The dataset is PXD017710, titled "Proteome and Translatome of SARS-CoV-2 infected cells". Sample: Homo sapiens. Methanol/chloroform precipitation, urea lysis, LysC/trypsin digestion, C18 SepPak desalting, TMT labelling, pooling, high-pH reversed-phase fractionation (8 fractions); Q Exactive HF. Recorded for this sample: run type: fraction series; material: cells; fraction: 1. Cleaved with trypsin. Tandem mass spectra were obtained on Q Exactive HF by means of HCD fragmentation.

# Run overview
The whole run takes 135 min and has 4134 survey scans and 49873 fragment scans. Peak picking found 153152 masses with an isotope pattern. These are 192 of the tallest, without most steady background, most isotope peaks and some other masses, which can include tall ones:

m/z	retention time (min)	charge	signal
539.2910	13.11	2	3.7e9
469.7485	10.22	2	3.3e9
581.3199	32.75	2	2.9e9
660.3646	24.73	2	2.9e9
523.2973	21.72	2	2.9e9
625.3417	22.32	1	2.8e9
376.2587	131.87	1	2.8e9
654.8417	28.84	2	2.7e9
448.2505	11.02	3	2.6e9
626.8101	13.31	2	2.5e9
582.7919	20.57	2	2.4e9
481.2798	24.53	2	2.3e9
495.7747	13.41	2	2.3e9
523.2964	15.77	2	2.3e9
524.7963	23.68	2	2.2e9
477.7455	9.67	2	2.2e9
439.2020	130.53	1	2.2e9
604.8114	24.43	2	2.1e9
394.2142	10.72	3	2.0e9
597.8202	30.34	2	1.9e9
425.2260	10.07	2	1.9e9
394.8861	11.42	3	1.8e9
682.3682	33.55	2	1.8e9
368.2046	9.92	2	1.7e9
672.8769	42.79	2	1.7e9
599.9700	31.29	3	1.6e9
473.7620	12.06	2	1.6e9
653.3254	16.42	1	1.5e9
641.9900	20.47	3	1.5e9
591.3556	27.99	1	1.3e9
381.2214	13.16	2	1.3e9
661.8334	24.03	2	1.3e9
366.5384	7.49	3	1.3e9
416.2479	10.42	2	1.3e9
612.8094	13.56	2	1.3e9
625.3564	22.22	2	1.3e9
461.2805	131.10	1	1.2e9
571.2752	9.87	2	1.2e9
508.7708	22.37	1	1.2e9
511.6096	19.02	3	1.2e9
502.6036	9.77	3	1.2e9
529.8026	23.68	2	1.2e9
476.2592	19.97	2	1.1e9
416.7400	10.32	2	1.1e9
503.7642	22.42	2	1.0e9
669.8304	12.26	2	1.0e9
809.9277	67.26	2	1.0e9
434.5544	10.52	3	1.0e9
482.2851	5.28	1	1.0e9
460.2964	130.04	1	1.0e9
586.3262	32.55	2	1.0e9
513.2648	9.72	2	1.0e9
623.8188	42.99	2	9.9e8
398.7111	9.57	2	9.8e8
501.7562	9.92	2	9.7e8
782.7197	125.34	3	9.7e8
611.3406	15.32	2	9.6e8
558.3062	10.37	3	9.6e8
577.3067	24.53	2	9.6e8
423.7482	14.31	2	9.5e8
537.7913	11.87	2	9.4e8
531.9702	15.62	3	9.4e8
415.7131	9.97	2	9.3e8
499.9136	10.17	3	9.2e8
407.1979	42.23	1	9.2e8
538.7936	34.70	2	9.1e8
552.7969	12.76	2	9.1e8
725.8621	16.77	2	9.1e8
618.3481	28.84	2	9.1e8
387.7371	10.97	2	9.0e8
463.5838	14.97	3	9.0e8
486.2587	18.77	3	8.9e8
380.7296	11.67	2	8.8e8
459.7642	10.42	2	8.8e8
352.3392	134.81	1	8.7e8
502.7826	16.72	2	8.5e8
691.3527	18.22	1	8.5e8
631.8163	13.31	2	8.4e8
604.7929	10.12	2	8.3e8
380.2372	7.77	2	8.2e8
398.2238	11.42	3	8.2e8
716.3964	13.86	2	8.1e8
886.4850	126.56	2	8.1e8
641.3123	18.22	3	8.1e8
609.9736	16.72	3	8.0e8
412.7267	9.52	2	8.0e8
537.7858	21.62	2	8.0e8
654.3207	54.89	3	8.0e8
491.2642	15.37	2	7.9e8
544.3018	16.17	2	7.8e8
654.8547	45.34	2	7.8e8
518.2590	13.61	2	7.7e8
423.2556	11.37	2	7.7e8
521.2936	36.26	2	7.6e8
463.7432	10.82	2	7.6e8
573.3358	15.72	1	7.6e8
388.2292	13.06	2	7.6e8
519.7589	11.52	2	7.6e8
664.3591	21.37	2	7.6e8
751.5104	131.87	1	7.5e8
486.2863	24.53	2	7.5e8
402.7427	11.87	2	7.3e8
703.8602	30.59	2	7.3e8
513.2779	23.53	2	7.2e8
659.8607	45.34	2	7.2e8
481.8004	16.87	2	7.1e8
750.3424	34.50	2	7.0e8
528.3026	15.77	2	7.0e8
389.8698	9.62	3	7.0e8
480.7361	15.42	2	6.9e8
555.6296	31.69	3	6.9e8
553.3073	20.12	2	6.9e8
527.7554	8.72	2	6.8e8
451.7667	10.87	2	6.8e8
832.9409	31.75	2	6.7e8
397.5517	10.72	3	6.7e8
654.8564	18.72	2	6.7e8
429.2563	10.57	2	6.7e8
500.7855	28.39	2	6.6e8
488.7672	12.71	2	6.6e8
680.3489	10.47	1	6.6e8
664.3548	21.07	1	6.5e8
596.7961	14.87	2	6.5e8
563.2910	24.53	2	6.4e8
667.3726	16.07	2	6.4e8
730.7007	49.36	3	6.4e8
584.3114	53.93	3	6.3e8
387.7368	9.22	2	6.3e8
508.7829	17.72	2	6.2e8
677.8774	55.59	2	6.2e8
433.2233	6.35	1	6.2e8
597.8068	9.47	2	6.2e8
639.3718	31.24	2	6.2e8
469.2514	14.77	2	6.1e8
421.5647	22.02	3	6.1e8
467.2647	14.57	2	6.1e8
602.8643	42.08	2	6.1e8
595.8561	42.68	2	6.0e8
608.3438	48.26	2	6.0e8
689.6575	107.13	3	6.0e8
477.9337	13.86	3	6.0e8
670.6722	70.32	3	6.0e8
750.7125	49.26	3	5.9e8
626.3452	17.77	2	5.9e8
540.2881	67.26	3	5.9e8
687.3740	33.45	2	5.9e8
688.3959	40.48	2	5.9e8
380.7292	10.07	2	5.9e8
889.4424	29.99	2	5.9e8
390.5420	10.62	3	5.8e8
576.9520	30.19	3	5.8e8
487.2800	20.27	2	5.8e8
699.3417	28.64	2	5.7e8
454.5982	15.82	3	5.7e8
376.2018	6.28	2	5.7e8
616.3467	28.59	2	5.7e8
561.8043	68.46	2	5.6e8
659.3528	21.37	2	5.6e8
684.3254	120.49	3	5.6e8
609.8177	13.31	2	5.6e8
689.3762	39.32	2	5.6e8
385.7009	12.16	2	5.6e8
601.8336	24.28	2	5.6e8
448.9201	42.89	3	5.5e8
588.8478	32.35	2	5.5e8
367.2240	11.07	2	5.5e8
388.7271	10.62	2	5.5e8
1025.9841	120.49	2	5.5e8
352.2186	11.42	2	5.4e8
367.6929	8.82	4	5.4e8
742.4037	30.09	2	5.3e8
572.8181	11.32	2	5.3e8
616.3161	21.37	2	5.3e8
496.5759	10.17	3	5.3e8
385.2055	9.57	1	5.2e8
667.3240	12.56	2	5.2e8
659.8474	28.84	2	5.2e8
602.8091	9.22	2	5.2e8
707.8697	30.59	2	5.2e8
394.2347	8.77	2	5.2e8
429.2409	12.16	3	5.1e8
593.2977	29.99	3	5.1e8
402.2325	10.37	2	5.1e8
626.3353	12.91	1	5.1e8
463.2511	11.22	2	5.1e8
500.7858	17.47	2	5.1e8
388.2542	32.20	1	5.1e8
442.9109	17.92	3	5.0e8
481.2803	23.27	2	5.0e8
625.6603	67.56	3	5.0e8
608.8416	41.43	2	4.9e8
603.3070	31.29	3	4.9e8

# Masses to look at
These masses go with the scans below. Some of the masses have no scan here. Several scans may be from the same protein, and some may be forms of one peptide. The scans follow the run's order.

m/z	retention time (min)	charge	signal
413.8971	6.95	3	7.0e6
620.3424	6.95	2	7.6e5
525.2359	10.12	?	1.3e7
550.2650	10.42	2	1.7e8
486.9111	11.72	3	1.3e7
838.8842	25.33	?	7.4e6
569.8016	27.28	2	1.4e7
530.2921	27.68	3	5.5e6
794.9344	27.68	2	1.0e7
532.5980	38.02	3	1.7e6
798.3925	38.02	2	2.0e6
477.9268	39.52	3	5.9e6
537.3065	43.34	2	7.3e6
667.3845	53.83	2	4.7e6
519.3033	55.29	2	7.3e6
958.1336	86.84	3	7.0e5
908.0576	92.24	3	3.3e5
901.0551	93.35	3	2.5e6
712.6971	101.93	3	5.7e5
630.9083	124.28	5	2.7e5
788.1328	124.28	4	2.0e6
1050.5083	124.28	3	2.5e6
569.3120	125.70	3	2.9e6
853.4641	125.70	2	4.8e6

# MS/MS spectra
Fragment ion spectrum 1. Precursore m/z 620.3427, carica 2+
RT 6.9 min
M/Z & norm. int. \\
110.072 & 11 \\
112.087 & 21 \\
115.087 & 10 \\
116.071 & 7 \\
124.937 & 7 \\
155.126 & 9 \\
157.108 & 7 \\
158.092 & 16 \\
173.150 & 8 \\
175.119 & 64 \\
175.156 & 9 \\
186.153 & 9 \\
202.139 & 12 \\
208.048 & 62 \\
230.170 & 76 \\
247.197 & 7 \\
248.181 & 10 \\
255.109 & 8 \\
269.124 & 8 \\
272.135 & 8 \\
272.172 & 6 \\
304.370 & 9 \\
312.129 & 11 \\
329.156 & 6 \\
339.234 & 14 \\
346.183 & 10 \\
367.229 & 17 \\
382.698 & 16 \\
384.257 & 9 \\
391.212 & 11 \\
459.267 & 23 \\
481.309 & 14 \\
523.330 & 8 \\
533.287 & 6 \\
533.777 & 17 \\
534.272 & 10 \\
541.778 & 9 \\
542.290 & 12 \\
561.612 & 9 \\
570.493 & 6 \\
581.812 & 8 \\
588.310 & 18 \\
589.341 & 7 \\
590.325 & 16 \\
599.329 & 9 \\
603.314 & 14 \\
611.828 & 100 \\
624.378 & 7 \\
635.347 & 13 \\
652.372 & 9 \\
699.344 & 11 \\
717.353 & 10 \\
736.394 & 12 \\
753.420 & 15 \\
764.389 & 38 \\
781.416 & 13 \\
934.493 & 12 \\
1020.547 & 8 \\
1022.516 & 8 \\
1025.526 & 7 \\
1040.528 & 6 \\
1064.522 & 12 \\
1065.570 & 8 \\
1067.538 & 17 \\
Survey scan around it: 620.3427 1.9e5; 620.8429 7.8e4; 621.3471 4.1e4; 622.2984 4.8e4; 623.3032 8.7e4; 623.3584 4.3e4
Leading candidate: (+229.16)-HREEIGNR
Certainty: 0.99
Identified fragments: 110.07 = H immonium, 112.09 = R-NH3 immonium, 157.11 = y1-H2O, 158.09 = y1-NH3, 175.12 = y1, 230.17 = cleaved tag, 272.14 = y2-NH3, 329.16 = y3-NH3, 339.23 = a1, 346.18 = y3, 367.23 = b1, 382.70 = b4-NH3 2+, 391.21 = b4 2+, 459.27 = y4, 523.33 = b2, 533.29 = b7 2+, 588.31 = y5, 611.83 = precursor-NH3 2+, 624.38 = a3, 635.35 = b3-NH3, 652.37 = b3, 699.34 = y6-H2O, 717.35 = y6, 753.42 = a4, 764.39 = b4-NH3, 781.42 = b4, 934.49 = b6-NH3, 1065.57 = b7

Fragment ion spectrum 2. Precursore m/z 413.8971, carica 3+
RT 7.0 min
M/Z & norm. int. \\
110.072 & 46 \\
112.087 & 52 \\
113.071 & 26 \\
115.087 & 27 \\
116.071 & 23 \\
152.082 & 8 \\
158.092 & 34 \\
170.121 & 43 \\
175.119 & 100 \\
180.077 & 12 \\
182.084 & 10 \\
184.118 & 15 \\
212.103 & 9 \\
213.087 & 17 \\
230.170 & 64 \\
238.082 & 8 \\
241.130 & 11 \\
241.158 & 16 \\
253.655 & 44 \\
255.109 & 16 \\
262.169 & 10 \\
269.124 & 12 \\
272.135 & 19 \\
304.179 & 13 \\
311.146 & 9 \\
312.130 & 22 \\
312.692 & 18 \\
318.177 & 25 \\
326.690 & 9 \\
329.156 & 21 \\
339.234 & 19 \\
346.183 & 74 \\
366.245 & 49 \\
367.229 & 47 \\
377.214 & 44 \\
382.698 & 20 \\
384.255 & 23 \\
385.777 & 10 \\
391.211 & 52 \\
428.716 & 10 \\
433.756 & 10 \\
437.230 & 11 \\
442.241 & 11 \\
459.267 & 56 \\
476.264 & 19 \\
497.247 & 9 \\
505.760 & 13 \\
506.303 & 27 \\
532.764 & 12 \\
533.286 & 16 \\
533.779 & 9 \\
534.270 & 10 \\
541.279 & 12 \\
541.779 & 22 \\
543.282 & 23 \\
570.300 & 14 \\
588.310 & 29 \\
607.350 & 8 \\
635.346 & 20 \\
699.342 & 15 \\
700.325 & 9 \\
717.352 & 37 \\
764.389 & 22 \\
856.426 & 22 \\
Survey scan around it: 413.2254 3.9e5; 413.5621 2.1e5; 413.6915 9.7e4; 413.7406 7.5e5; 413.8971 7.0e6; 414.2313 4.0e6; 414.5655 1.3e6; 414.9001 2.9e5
Same neutral mass as scan 1, at another charge and at about the same time. Shared peaks include that scan's b1, b4 2+, b7 2+, y1, y3, y4, y5 and y6.
Leading candidate: (+229.16)-HREEIGNR
Certainty: 0.99
Identified fragments: 110.07 = H immonium, 112.09 = R-NH3 immonium, 158.09 = y1-NH3, 175.12 = y1, 184.12 = b1 2+, 230.17 = cleaved tag, 253.66 = b2-NH3 2+, 262.17 = b2 2+, 272.14 = y2-NH3, 318.18 = b3-NH3 2+, 326.69 = b3 2+, 329.16 = y3-NH3, 339.23 = a1, 346.18 = y3, 367.23 = b1, 382.70 = b4-NH3 2+, 391.21 = b4 2+, 428.72 = y7-NH3 2+, 437.23 = y7 2+, 442.24 = y4-NH3, 459.27 = y4, 476.26 = b6 2+, 506.30 = b2-NH3, 533.29 = b7 2+, 570.30 = y5-H2O, 588.31 = y5, 635.35 = b3-NH3, 699.34 = y6-H2O, 700.33 = y6-NH3, 717.35 = y6, 764.39 = b4-NH3, 856.43 = y7-NH3

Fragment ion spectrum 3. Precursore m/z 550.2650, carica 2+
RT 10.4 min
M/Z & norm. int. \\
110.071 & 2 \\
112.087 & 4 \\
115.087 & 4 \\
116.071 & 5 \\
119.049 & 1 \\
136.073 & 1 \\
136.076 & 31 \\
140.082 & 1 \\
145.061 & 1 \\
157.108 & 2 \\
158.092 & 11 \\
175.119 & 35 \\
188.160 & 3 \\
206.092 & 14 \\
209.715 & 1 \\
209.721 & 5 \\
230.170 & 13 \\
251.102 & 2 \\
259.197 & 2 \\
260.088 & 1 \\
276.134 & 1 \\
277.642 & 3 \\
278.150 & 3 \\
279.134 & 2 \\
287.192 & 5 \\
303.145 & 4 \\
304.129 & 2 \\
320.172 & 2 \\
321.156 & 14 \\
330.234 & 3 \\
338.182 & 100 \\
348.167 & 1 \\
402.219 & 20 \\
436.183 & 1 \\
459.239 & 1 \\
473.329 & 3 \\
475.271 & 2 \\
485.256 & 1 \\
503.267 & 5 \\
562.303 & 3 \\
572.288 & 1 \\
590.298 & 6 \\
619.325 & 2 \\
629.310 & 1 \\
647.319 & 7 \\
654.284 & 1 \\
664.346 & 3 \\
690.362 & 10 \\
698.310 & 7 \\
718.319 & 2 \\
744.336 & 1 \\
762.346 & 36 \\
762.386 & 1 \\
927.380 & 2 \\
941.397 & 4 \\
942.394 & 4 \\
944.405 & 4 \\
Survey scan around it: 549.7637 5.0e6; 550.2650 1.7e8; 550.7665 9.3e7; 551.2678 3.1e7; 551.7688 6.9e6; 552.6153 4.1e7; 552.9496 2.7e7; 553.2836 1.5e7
Leading candidate: (+229.16)-GDTSGDYR
Certainty: 0.99
Identified fragments: 112.09 = R-NH3 immonium, 136.08 = Y immonium, 145.06 = int SG, 157.11 = y1-H2O, 158.09 = y1-NH3, 175.12 = y1, 230.17 = cleaved tag, 259.20 = a1, 260.09 = int SGD, 287.19 = b1, 320.17 = y2-H2O, 321.16 = y2-NH3, 338.18 = y2, 402.22 = b2, 436.18 = y3-NH3, 475.27 = a3, 485.26 = b3-H2O, 503.27 = b3, 562.30 = a4, 572.29 = b4-H2O, 590.30 = b4, 619.33 = a5, 629.31 = b5-H2O, 647.32 = b5, 698.31 = y6, 744.34 = b6-H2O, 762.35 = b6

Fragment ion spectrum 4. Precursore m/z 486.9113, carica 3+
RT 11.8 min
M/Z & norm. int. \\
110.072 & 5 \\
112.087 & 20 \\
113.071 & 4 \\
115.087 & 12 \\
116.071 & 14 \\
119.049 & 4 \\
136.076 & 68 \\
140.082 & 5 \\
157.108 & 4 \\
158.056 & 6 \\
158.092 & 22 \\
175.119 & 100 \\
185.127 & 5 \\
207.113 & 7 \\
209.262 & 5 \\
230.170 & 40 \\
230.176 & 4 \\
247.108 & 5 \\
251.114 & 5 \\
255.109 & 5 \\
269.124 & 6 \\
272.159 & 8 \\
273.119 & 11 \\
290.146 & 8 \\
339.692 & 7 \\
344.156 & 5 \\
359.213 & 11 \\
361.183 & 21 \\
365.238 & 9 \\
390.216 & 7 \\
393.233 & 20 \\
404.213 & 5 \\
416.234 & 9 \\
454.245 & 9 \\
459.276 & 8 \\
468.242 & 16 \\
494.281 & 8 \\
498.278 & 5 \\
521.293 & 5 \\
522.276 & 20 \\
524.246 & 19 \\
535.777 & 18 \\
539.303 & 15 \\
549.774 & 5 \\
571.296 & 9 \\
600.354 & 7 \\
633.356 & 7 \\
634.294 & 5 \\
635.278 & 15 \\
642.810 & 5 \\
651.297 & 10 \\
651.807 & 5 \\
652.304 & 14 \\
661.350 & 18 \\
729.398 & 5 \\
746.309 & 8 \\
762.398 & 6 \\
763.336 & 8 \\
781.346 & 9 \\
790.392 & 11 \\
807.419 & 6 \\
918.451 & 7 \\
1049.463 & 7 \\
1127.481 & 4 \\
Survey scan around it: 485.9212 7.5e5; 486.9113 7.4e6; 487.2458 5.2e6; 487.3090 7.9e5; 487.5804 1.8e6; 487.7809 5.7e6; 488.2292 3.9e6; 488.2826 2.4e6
Leading candidate: (+229.16)-YEREQYADR
Certainty: 0.99
Identified fragments: 112.09 = R-NH3 immonium, 136.08 = Y immonium, 157.11 = y1-H2O, 158.09 = y1-NH3, 175.12 = y1, 230.17 = cleaved tag, 273.12 = y2-NH3, 290.15 = y2, 339.69 = b3 2+, 344.16 = y3-NH3, 361.18 = y3, 365.24 = a1, 393.23 = b1, 404.21 = b4 2+, 468.24 = b5 2+, 494.28 = a2, 522.28 = b2, 524.25 = y4, 549.77 = b6 2+, 634.29 = y5-H2O, 635.28 = y5-NH3, 642.81 = b8 2+, 652.30 = y5, 661.35 = b3-NH3, 763.34 = y6-H2O, 781.35 = y6, 790.39 = b4-NH3, 807.42 = b4, 918.45 = b5-NH3, 1049.46 = y8-NH3

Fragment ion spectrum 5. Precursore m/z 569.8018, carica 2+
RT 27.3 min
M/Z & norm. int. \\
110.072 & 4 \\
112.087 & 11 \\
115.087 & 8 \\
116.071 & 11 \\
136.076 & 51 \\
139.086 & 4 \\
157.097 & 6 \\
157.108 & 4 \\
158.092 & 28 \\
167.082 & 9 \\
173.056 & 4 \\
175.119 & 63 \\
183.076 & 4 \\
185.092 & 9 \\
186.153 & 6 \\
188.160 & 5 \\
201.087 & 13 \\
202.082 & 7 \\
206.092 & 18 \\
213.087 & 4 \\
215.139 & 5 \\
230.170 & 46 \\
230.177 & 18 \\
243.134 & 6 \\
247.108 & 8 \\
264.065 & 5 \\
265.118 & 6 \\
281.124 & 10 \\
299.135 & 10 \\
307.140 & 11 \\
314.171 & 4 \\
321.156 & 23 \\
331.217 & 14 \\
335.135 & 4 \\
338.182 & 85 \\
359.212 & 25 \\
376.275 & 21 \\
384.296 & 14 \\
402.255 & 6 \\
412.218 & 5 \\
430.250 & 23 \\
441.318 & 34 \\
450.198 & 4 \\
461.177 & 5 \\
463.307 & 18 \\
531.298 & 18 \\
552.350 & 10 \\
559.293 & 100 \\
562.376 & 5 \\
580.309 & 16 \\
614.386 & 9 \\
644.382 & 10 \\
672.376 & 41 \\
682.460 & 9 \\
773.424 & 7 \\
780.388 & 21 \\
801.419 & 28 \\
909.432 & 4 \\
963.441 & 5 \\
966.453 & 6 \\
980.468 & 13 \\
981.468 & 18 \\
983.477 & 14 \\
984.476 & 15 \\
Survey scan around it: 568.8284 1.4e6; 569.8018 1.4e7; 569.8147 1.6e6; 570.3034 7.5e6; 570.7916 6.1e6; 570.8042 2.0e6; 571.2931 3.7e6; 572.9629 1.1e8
Leading candidate: (+229.16)-EAEIEYR
Certainty: 0.99
Identified fragments: 112.09 = R-NH3 immonium, 136.08 = Y immonium, 157.11 = y1-H2O, 158.09 = y1-NH3, 175.12 = y1, 183.08 = int AE-H2O, 201.09 = int AE, 215.14 = int EI-CO, 230.17 = cleaved tag, 243.13 = int EI, 314.17 = int AEI, 321.16 = y2-NH3, 331.22 = a1, 338.18 = y2, 359.21 = b1, 402.26 = a2, 430.25 = b2, 450.20 = y3-NH3, 531.30 = a3, 559.29 = b3, 580.31 = y4, 644.38 = a4, 672.38 = b4, 773.42 = a5, 780.39 = y6, 801.42 = b5

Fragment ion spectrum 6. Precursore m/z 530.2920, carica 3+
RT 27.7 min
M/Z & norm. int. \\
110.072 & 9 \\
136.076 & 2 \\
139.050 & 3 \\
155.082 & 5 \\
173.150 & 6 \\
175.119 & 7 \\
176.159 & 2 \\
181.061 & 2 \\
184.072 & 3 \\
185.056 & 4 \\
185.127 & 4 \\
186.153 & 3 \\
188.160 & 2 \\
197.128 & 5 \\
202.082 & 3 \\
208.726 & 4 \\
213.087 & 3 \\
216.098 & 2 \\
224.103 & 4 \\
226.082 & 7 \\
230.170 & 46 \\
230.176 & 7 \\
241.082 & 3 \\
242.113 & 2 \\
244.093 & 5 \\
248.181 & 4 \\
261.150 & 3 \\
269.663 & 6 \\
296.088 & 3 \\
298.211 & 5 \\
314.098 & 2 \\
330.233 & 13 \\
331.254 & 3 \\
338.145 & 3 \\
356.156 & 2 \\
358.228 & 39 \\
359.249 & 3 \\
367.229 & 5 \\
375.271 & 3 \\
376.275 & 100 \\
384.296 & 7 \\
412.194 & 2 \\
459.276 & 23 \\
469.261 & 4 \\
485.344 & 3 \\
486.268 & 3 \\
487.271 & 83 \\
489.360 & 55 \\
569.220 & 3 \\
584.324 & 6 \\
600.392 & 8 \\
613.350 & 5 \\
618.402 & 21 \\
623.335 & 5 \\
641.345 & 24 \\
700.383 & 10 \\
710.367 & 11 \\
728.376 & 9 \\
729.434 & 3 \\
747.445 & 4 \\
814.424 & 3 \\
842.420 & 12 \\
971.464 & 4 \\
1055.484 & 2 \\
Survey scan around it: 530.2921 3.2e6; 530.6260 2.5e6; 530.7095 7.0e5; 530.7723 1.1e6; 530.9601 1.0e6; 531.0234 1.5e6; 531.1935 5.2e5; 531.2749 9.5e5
Leading candidate: (+229.16)-QEPGSNEEIK(+229.16)
Certainty: 0.99
Identified fragments: 155.08 = int PG, 184.07 = int SN-H2O, 202.08 = int SN, 216.10 = int NE-CO, 224.10 = int PGS-H2O, 226.08 = int NE-H2O, 230.17 = cleaved tag, 242.11 = int PGS, 244.09 = int NE, 330.23 = a1, 356.16 = int PGSN, 358.23 = b1, 359.25 = y1-NH3, 376.28 = y1, 459.28 = a2, 469.26 = b2-H2O, 487.27 = b2, 489.36 = y2, 584.32 = b3, 600.39 = y3-H2O, 613.35 = a4, 618.40 = y3, 623.34 = b4-H2O, 641.35 = b4, 700.38 = a5, 710.37 = b5-H2O, 728.38 = b5, 729.43 = y4-H2O, 747.45 = y4, 814.42 = a6, 842.42 = b6, 971.46 = b7

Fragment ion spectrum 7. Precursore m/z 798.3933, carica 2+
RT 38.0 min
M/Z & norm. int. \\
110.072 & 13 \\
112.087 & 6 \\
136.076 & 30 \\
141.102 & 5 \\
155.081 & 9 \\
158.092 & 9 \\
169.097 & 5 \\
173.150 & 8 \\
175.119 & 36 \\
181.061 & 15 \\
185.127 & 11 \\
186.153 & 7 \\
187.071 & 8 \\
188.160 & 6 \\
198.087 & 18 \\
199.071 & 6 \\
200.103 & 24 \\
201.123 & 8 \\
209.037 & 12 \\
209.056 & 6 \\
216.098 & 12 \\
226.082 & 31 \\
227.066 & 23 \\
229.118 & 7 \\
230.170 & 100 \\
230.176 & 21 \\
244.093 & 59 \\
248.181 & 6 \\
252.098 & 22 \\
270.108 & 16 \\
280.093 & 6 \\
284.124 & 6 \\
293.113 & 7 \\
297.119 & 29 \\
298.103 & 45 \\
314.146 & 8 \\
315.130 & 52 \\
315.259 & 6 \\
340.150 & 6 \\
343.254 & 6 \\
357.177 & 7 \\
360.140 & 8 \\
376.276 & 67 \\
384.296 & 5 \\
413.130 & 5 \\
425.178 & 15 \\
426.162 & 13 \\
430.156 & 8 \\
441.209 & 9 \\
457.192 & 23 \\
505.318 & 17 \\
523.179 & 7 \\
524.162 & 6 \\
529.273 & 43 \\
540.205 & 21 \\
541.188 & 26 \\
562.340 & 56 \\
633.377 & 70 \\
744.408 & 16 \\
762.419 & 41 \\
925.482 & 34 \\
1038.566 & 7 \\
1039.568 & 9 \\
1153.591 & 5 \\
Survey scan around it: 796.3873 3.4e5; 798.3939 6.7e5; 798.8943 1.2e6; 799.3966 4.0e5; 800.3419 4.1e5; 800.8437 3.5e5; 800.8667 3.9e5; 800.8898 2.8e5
Leading candidate: QDAQDLYEAGEK(+229.16)
Certainty: 0.99
Identified fragments: 136.08 = Y immonium, 187.07 = int DA, 200.10 = int AQ, 201.12 = int DL-CO, 216.10 = a2, 226.08 = b2-H2O, 227.07 = b2-NH3, 229.12 = int DL, 230.17 = cleaved tag, 244.09 = b2, 293.11 = int YE, 297.12 = b3-H2O, 298.10 = b3-NH3, 315.13 = b3, 357.18 = int QDL, 376.28 = y1, 425.18 = b4-H2O, 426.16 = b4-NH3, 430.16 = int DAQD, 505.32 = y2, 540.21 = b5-H2O, 541.19 = b5-NH3, 562.34 = y3, 633.38 = y4, 744.41 = y5-H2O, 762.42 = y5, 925.48 = y6, 1038.57 = y7, 1039.57 = y7 M+1, 1153.59 = y8

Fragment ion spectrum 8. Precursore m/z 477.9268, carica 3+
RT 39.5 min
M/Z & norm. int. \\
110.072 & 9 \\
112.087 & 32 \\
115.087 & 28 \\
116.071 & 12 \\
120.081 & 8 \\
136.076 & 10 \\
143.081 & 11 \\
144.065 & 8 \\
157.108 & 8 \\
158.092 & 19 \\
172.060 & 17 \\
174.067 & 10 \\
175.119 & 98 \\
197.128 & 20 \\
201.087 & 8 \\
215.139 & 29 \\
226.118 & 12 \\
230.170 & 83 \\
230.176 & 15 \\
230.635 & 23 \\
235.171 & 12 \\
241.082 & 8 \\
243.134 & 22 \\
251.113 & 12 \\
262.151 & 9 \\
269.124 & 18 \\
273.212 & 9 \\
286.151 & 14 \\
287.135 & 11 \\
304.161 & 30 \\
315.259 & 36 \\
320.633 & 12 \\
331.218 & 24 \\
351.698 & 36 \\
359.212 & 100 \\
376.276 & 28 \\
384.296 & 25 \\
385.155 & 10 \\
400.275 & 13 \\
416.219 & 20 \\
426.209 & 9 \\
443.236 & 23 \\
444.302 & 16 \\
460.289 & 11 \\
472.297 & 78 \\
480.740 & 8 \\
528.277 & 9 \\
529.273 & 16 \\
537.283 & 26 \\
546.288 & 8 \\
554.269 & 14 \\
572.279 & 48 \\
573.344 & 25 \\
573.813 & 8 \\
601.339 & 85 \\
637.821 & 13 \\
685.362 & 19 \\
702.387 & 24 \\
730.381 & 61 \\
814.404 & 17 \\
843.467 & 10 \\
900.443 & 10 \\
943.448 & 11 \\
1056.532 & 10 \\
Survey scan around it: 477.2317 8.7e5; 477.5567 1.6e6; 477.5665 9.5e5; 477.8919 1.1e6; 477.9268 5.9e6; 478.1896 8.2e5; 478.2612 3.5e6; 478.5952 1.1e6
Leading candidate: (+229.16)-ELEELERER
Certainty: 0.99
Identified fragments: 112.09 = R-NH3 immonium, 157.11 = y1-H2O, 158.09 = y1-NH3, 175.12 = y1, 215.14 = int LE-CO, 230.17 = cleaved tag, 230.64 = y3 2+, 243.13 = int LE, 286.15 = y2-H2O, 287.14 = y2-NH3, 304.16 = y2, 331.22 = a1, 351.70 = y5 2+, 359.21 = b1, 416.22 = y6 2+, 443.24 = y3-NH3, 444.30 = a2, 472.30 = b2, 480.74 = y7 2+, 528.28 = y8-H2O 2+, 537.28 = y8 2+, 572.28 = y4-NH3, 573.34 = a3, 601.34 = b3, 685.36 = y5-NH3, 702.39 = y5, 730.38 = b4, 814.40 = y6-NH3, 843.47 = b5, 943.45 = y7-NH3, 1056.53 = y8-NH3

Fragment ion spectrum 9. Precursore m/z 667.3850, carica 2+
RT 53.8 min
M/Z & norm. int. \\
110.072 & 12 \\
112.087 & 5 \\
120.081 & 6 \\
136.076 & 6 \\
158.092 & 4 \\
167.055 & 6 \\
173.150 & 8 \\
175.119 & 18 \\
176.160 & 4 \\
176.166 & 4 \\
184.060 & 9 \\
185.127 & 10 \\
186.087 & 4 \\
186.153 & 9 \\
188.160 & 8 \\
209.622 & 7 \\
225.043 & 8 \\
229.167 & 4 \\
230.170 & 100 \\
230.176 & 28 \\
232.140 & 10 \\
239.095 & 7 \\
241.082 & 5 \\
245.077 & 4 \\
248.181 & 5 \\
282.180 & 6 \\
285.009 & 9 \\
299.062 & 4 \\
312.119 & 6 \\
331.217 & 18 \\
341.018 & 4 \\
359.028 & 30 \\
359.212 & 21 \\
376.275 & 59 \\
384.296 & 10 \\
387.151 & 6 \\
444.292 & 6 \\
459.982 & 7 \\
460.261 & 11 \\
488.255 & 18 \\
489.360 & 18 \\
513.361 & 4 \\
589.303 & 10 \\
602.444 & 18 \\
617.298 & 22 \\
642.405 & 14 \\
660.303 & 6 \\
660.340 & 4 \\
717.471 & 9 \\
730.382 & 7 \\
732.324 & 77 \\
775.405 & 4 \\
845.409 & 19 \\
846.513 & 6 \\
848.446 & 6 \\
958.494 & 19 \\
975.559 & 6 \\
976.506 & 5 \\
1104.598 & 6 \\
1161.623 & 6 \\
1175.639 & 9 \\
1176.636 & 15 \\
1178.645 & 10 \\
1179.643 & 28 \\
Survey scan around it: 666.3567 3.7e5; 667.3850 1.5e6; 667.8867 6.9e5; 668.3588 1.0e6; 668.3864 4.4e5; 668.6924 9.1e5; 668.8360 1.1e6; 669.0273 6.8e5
Leading candidate: (+229.16)-EEEDILK(+229.16)
Certainty: 0.99
Identified fragments: 230.17 = cleaved tag, 331.22 = a1, 359.21 = b1, 376.28 = y1, 460.26 = a2, 488.26 = b2, 489.36 = y2, 589.30 = a3, 602.44 = y3, 617.30 = b3, 717.47 = y4, 732.32 = b4, 845.41 = b5, 846.51 = y5, 958.49 = b6, 975.56 = y6

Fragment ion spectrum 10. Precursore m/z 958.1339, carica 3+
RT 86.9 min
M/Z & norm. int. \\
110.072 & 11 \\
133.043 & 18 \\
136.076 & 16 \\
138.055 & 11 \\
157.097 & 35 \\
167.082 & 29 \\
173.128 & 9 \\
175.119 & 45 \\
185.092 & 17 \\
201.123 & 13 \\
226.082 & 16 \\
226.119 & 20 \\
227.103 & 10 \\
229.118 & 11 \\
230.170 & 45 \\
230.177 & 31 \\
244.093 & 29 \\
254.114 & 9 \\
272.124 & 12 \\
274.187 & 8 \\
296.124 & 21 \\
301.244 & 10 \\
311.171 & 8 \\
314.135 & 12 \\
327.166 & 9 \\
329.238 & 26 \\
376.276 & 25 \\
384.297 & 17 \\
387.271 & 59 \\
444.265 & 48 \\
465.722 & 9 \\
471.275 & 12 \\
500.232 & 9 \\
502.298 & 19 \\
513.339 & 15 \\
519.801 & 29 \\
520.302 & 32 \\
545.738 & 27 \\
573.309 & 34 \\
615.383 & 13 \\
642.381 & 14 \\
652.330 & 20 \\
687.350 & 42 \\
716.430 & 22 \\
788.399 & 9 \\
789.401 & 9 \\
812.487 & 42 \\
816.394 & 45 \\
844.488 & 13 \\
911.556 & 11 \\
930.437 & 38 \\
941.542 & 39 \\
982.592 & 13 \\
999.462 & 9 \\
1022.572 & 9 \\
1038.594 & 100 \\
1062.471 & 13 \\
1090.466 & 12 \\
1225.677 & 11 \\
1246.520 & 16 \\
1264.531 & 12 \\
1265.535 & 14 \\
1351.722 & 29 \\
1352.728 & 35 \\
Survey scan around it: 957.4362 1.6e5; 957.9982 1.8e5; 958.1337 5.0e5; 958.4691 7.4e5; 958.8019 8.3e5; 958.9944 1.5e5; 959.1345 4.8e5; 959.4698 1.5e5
Leading candidate: (+229.16)-VDENENC(+57.02)SSLGSPSEPPQTLDLVR
Certainty: 0.99
Identified fragments: 133.04 = C(cam) immonium, 157.10 = int SP-CO, 167.08 = int SP-H2O, 173.13 = int SL-CO, 175.12 = y1, 185.09 = int SP, 201.12 = int SL, 226.08 = int EN-H2O, 226.12 = int PQ, 227.10 = int EP, 229.12 = int LD, 230.17 = cleaved tag, 244.09 = int EN, 254.11 = int SPS-H2O, 272.12 = int SPS, 274.19 = y2, 296.12 = int PSE-H2O, 301.24 = a1, 314.14 = int PSE, 327.17 = int PQT, 329.24 = b1, 387.27 = y3, 444.27 = b2, 471.28 = y8 2+, 502.30 = y4, 519.80 = y9 2+, 520.30 = y9 2+ M+1, 573.31 = b3, 615.38 = y5, 652.33 = int PPQTLD, 687.35 = b4, 716.43 = y6, 788.40 = a5, 789.40 = a5 M+1, 816.39 = b5, 844.49 = y7, 930.44 = b6, 941.54 = y8, 1038.59 = y9, 1062.47 = a7, 1090.47 = b7, 1246.52 = b9-H2O, 1264.53 = b9, 1265.54 = b9 M+1, 1351.72 = y12, 1352.73 = y12 M+1

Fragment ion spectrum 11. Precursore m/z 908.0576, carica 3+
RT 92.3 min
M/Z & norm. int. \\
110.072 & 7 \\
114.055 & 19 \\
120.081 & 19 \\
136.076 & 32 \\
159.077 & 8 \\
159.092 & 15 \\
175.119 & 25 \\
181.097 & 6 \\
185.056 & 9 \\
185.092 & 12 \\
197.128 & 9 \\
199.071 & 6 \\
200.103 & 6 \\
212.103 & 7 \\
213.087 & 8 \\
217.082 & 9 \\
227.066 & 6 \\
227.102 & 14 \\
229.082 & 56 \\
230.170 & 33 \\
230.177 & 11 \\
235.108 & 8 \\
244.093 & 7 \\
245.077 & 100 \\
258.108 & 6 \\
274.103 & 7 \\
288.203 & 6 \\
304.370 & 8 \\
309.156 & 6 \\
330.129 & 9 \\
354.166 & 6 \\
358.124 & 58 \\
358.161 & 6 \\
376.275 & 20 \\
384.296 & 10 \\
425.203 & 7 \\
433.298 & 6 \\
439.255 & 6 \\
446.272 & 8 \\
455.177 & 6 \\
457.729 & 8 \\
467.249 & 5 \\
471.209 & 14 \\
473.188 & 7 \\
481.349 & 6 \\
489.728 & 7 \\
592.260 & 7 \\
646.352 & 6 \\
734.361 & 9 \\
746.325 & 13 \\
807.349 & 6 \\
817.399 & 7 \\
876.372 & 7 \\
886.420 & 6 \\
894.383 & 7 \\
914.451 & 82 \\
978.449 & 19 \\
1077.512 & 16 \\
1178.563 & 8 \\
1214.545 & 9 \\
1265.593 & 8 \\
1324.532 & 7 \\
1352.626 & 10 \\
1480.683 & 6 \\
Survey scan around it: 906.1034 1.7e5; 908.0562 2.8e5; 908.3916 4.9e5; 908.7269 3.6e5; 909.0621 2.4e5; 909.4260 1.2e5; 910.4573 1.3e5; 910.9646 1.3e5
Leading candidate: (+42.01)-ADEIDFTTGDAGASSTYPM(+15.99)QC(+57.02)SALR
Certainty: 0.90
Identified fragments: 114.06 = b1, 120.08 = F immonium, 136.08 = Y immonium, 175.12 = y1, 200.10 = int AGA, 229.08 = b2, 244.09 = int GDA, 274.10 = int TGD, 288.20 = y2, 330.13 = a3, 358.12 = b3, 358.16 = int DEI, 446.27 = y4, 457.73 = y8-CH4SO 2+, 471.21 = b4, 473.19 = int DEID, 489.73 = y8 2+, 734.36 = y6, 817.40 = y7-CH4SO, 894.38 = y17 2+, 914.45 = y8-CH4SO, 978.45 = y8, 1077.51 = y9-CH4SO, 1178.56 = y10-CH4SO, 1265.59 = y11-CH4SO, 1352.63 = y12-CH4SO, 1480.68 = y14-CH4SO

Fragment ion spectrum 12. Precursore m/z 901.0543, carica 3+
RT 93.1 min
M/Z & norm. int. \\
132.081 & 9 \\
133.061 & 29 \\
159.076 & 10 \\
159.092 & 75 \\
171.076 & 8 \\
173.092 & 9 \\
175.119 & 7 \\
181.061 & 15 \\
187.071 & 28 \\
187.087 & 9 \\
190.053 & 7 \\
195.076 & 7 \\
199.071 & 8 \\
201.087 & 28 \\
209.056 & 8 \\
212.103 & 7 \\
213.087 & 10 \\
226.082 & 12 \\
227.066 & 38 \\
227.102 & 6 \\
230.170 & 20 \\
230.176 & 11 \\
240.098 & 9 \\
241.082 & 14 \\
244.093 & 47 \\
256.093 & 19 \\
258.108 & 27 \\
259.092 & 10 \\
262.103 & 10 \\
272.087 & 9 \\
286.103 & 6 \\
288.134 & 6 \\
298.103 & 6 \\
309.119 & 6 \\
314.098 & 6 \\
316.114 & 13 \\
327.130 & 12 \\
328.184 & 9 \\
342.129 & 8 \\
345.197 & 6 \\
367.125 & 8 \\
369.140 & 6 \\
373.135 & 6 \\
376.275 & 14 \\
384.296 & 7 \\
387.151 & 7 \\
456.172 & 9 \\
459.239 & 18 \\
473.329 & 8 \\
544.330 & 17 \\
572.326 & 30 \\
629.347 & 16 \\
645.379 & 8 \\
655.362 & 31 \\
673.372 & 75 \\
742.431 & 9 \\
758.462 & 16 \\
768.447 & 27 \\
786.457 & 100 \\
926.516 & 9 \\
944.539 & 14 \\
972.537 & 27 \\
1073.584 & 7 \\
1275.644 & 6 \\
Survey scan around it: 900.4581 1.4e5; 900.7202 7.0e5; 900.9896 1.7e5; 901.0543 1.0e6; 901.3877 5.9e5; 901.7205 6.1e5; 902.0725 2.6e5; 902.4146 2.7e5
Leading candidate: no peptide assigned

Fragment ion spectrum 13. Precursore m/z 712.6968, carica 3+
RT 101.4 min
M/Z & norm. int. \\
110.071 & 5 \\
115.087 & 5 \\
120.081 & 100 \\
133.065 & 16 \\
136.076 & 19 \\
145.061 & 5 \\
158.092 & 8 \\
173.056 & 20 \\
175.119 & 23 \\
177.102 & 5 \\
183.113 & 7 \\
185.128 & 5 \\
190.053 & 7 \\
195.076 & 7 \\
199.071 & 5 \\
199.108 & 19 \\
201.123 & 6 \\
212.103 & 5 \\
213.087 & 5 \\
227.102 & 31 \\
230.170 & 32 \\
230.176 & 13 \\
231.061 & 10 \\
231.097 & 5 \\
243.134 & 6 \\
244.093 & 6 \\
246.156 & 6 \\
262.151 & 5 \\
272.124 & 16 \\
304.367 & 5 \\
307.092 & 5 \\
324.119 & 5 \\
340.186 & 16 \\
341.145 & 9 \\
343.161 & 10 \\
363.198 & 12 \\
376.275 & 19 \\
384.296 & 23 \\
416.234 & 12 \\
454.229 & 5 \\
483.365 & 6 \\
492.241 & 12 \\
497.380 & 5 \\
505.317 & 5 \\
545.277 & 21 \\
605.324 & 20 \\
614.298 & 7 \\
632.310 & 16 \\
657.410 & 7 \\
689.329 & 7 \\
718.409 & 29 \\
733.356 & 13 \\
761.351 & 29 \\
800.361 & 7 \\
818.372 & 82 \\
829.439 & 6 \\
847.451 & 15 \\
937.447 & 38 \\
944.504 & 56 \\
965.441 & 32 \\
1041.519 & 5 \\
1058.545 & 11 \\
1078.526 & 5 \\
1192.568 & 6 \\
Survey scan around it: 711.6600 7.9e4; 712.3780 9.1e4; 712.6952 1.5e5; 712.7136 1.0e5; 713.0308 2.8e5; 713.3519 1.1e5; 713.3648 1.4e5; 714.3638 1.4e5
Leading candidate: (+229.16)-GEESEGFLNPELLETSR
Certainty: 0.99
Identified fragments: 120.08 = F immonium, 158.09 = y1-NH3, 175.12 = y1, 199.11 = int PE-CO, 212.10 = int NP, 213.09 = int ET-H2O, 227.10 = int PE, 230.17 = cleaved tag, 231.10 = int ET, 243.13 = int EL, 262.15 = y2, 340.19 = int PEL, 341.15 = int NPE, 363.20 = y3, 416.23 = b2, 454.23 = int LNPE, 492.24 = y4, 545.28 = b3, 605.32 = y5, 614.30 = b4-H2O, 632.31 = b4, 718.41 = y6, 733.36 = a5, 761.35 = b5, 800.36 = b6-H2O, 818.37 = b6, 829.44 = y7-H2O, 847.45 = y7, 937.45 = a7, 944.50 = y8, 965.44 = b7, 1041.52 = y9-NH3, 1058.55 = y9, 1078.53 = b8, 1192.57 = b9

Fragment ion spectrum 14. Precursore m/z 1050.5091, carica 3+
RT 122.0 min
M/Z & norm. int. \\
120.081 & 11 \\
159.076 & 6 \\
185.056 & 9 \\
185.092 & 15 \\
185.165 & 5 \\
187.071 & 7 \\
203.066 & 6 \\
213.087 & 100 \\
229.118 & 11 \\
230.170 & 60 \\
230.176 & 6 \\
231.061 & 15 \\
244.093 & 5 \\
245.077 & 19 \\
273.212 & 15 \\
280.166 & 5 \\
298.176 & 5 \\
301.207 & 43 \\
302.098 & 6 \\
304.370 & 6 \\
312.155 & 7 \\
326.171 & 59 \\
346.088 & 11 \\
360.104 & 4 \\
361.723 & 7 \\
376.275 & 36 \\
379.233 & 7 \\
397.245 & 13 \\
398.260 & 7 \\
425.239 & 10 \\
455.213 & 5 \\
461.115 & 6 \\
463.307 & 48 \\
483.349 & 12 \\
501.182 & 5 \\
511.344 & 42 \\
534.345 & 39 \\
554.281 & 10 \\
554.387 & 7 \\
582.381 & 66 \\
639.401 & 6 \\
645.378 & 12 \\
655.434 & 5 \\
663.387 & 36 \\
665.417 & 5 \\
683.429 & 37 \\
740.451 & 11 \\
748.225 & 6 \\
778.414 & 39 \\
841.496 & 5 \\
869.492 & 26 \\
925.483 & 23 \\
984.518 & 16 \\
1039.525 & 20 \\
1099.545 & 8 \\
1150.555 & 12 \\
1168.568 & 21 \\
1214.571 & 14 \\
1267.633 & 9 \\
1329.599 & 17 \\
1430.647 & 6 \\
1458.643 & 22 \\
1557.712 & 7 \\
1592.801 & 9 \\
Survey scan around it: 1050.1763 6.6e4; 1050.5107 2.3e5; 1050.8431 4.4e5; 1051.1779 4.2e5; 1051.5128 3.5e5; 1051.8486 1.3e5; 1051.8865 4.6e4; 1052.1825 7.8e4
Leading candidate: (+229.16)-APLATGEDDDDEVPDLVENFDEASK(+229.16)
Certainty: 0.99
Identified fragments: 120.08 = F immonium, 159.08 = int TG, 185.09 = int PD-CO, 187.07 = int GE, 203.07 = int DD-CO, 213.09 = int PD, 229.12 = int EV, 230.17 = cleaved tag, 231.06 = int DD, 244.09 = int EN, 245.08 = int ED, 273.21 = a1, 301.21 = b1, 302.10 = int GED, 312.16 = int VPD, 326.17 = int EVP, 346.09 = int DDD, 360.10 = int EDD, 376.28 = y1, 398.26 = b2, 425.24 = int VPDL, 461.12 = int DDDD, 463.31 = y2, 483.35 = a3, 511.34 = b3, 534.35 = y3, 554.28 = int PDLVE, 554.39 = a4, 582.38 = b4, 645.38 = y4-H2O, 655.43 = a5, 663.39 = y4, 665.42 = b5-H2O, 683.43 = b5, 740.45 = b6, 778.41 = y5, 841.50 = a7, 869.49 = b7, 925.48 = y6, 984.52 = b8, 1039.53 = y7, 1099.55 = b9, 1150.56 = y8-H2O, 1168.57 = y8, 1214.57 = b10, 1267.63 = y9, 1329.60 = b11, 1430.65 = a12, 1458.64 = b12, 1557.71 = b13, 1592.80 = y12

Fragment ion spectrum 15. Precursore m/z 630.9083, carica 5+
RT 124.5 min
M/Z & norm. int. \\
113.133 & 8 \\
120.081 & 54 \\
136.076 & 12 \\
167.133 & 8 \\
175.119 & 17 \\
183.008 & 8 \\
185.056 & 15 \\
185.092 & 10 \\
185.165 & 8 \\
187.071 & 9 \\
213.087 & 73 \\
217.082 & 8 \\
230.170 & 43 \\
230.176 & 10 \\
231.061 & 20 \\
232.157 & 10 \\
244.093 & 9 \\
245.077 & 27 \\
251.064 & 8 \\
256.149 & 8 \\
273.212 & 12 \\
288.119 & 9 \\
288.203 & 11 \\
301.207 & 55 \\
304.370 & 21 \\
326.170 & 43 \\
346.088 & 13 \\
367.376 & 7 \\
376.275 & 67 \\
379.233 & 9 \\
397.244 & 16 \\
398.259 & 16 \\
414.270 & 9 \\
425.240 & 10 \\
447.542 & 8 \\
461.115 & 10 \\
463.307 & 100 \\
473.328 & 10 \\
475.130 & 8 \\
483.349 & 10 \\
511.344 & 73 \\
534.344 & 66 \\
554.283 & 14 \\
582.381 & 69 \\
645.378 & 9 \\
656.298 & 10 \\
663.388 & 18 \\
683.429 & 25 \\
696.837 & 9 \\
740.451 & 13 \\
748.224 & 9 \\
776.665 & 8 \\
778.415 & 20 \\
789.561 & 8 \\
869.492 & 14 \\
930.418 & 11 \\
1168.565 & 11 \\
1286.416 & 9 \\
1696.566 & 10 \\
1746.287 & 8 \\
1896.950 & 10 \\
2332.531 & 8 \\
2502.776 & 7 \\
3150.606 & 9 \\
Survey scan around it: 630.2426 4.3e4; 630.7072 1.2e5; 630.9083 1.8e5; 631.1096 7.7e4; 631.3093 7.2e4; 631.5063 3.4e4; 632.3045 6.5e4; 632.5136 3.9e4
Leading candidate: (+229.16)-APLATGEDDDDEVPDLVENFDEASK(+229.16) with an M+1 precursor
Certainty: 0.99
Identified fragments: 120.08 = F immonium, 185.09 = int PD-CO, 187.07 = int GE, 213.09 = int PD, 217.08 = int ED-CO, 230.17 = cleaved tag, 231.06 = int DD, 232.16 = y2 2+, 244.09 = int EN, 245.08 = int ED, 273.21 = a1, 288.12 = int TGE, 301.21 = b1, 326.17 = int EVP, 346.09 = int DDD, 376.28 = y1, 398.26 = b2, 425.24 = int VPDL, 461.12 = int DDDD, 463.31 = y2, 475.13 = int EDDD, 483.35 = a3, 511.34 = b3, 534.34 = y3, 554.28 = int PDLVE, 582.38 = b4, 645.38 = y4-H2O, 663.39 = y4, 683.43 = b5, 740.45 = b6, 778.42 = y5, 869.49 = b7, 1168.57 = y8

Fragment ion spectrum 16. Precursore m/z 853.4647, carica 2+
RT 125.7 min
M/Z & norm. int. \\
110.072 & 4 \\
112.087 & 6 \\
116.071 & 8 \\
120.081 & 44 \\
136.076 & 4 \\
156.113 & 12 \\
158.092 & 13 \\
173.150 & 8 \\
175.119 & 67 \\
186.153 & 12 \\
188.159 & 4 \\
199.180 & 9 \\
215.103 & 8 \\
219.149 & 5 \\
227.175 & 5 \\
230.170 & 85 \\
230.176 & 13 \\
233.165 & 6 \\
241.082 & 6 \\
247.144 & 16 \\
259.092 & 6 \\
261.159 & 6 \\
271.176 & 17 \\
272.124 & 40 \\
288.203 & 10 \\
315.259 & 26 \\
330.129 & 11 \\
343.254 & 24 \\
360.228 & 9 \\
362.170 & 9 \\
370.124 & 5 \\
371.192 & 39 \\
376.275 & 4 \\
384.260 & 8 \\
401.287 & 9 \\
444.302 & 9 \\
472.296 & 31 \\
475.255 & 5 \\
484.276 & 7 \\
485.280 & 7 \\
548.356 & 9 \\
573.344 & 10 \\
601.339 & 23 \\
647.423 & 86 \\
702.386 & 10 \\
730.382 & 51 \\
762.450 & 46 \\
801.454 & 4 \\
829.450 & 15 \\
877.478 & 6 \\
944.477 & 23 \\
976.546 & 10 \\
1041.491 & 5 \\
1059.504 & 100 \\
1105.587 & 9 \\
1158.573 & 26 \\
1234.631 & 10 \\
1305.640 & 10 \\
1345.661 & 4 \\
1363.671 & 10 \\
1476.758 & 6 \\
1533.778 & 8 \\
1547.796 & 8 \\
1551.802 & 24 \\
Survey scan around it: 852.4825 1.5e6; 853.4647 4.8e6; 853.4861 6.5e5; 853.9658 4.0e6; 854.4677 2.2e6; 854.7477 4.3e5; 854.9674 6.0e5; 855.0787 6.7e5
Leading candidate: (+229.16)-LEEEVDDVFLIR
Certainty: 0.99
Identified fragments: 112.09 = R-NH3 immonium, 120.08 = F immonium, 158.09 = y1-NH3, 175.12 = y1, 199.18 = int LI-CO, 215.10 = int VD, 219.15 = int VF-CO, 227.18 = int LI, 230.17 = cleaved tag, 233.17 = int FL-CO, 241.08 = int EE-H2O, 247.14 = int VF, 259.09 = int EE, 261.16 = int FL, 271.18 = y2-NH3, 288.20 = y2, 315.26 = a1, 330.13 = int VDD, 343.25 = b1, 360.23 = int VFL, 362.17 = int DVF, 384.26 = y3-NH3, 401.29 = y3, 444.30 = a2, 472.30 = b2, 475.26 = int DVFL, 548.36 = y4, 573.34 = a3, 601.34 = b3, 647.42 = y5, 702.39 = a4, 730.38 = b4, 762.45 = y6, 801.45 = a5, 829.45 = b5, 877.48 = y7, 944.48 = b6, 976.55 = y8, 1041.49 = b7-H2O, 1059.50 = b7, 1105.59 = y9, 1158.57 = b8, 1234.63 = y10, 1305.64 = b9, 1345.66 = y11-H2O, 1363.67 = y11

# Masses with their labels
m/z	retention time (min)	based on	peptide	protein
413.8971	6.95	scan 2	(+229.16)-HREEIGNR	GRSF1
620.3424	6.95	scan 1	(+229.16)-HREEIGNR	GRSF1
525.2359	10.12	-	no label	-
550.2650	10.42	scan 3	(+229.16)-GDTSGDYR	ANXA4 (or a close relative)
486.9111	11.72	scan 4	(+229.16)-YEREQYADR	RBM4
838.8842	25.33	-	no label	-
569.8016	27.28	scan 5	(+229.16)-EAEIEYR	SLC30A9
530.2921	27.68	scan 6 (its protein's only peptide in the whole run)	(+229.16)-QEPGSNEEIK(+229.16)	GPX4 (rests on one peptide)
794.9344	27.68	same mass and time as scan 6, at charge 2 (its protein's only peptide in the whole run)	(+229.16)-QEPGSNEEIK(+229.16)	GPX4 (rests on one peptide)
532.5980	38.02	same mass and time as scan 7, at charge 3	QDAQDLYEAGEK(+229.16)	ANXA4
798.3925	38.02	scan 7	QDAQDLYEAGEK(+229.16)	ANXA4
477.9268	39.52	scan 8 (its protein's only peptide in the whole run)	(+229.16)-ELEELERER	AKAP17A (rests on one peptide)
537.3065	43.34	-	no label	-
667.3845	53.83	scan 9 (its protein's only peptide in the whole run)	(+229.16)-EEEDILK(+229.16)	TRIM5 (rests on one peptide)
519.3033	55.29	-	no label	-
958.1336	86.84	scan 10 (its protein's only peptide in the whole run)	(+229.16)-VDENENC(+57.02)SSLGSPSEPPQTLDLVR	RPRD1A (rests on one peptide)
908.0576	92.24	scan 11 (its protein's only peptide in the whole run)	(+42.01)-ADEIDFTTGDAGASSTYPM(+15.99)QC(+57.02)SALR	EIF5A2 (rests on one peptide)
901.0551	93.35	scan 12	no label	-
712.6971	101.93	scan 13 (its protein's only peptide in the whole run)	(+229.16)-GEESEGFLNPELLETSR	RBBP6 (rests on one peptide)
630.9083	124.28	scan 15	(+229.16)-APLATGEDDDDEVPDLVENFDEASK(+229.16) with an M+1 precursor	BTF3
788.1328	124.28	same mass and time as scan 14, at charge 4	(+229.16)-APLATGEDDDDEVPDLVENFDEASK(+229.16)	BTF3
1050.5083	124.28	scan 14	(+229.16)-APLATGEDDDDEVPDLVENFDEASK(+229.16)	BTF3
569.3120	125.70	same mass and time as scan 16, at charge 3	(+229.16)-LEEEVDDVFLIR	GRSF1
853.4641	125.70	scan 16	(+229.16)-LEEEVDDVFLIR	GRSF1

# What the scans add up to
- Scans 1, 2 and 16: 2 peptides of G-rich sequence factor 1 (GRSF1, Q12849). These scans cover residues 142-153 and 310-317 of its 480 residues.
- Scans 3 and 7: 2 peptides of Annexin A4 (ANXA4, P09525). These scans cover residues 173-184 and 301-308 of its 319 residues. 1 of the peptides could also come from a close relative.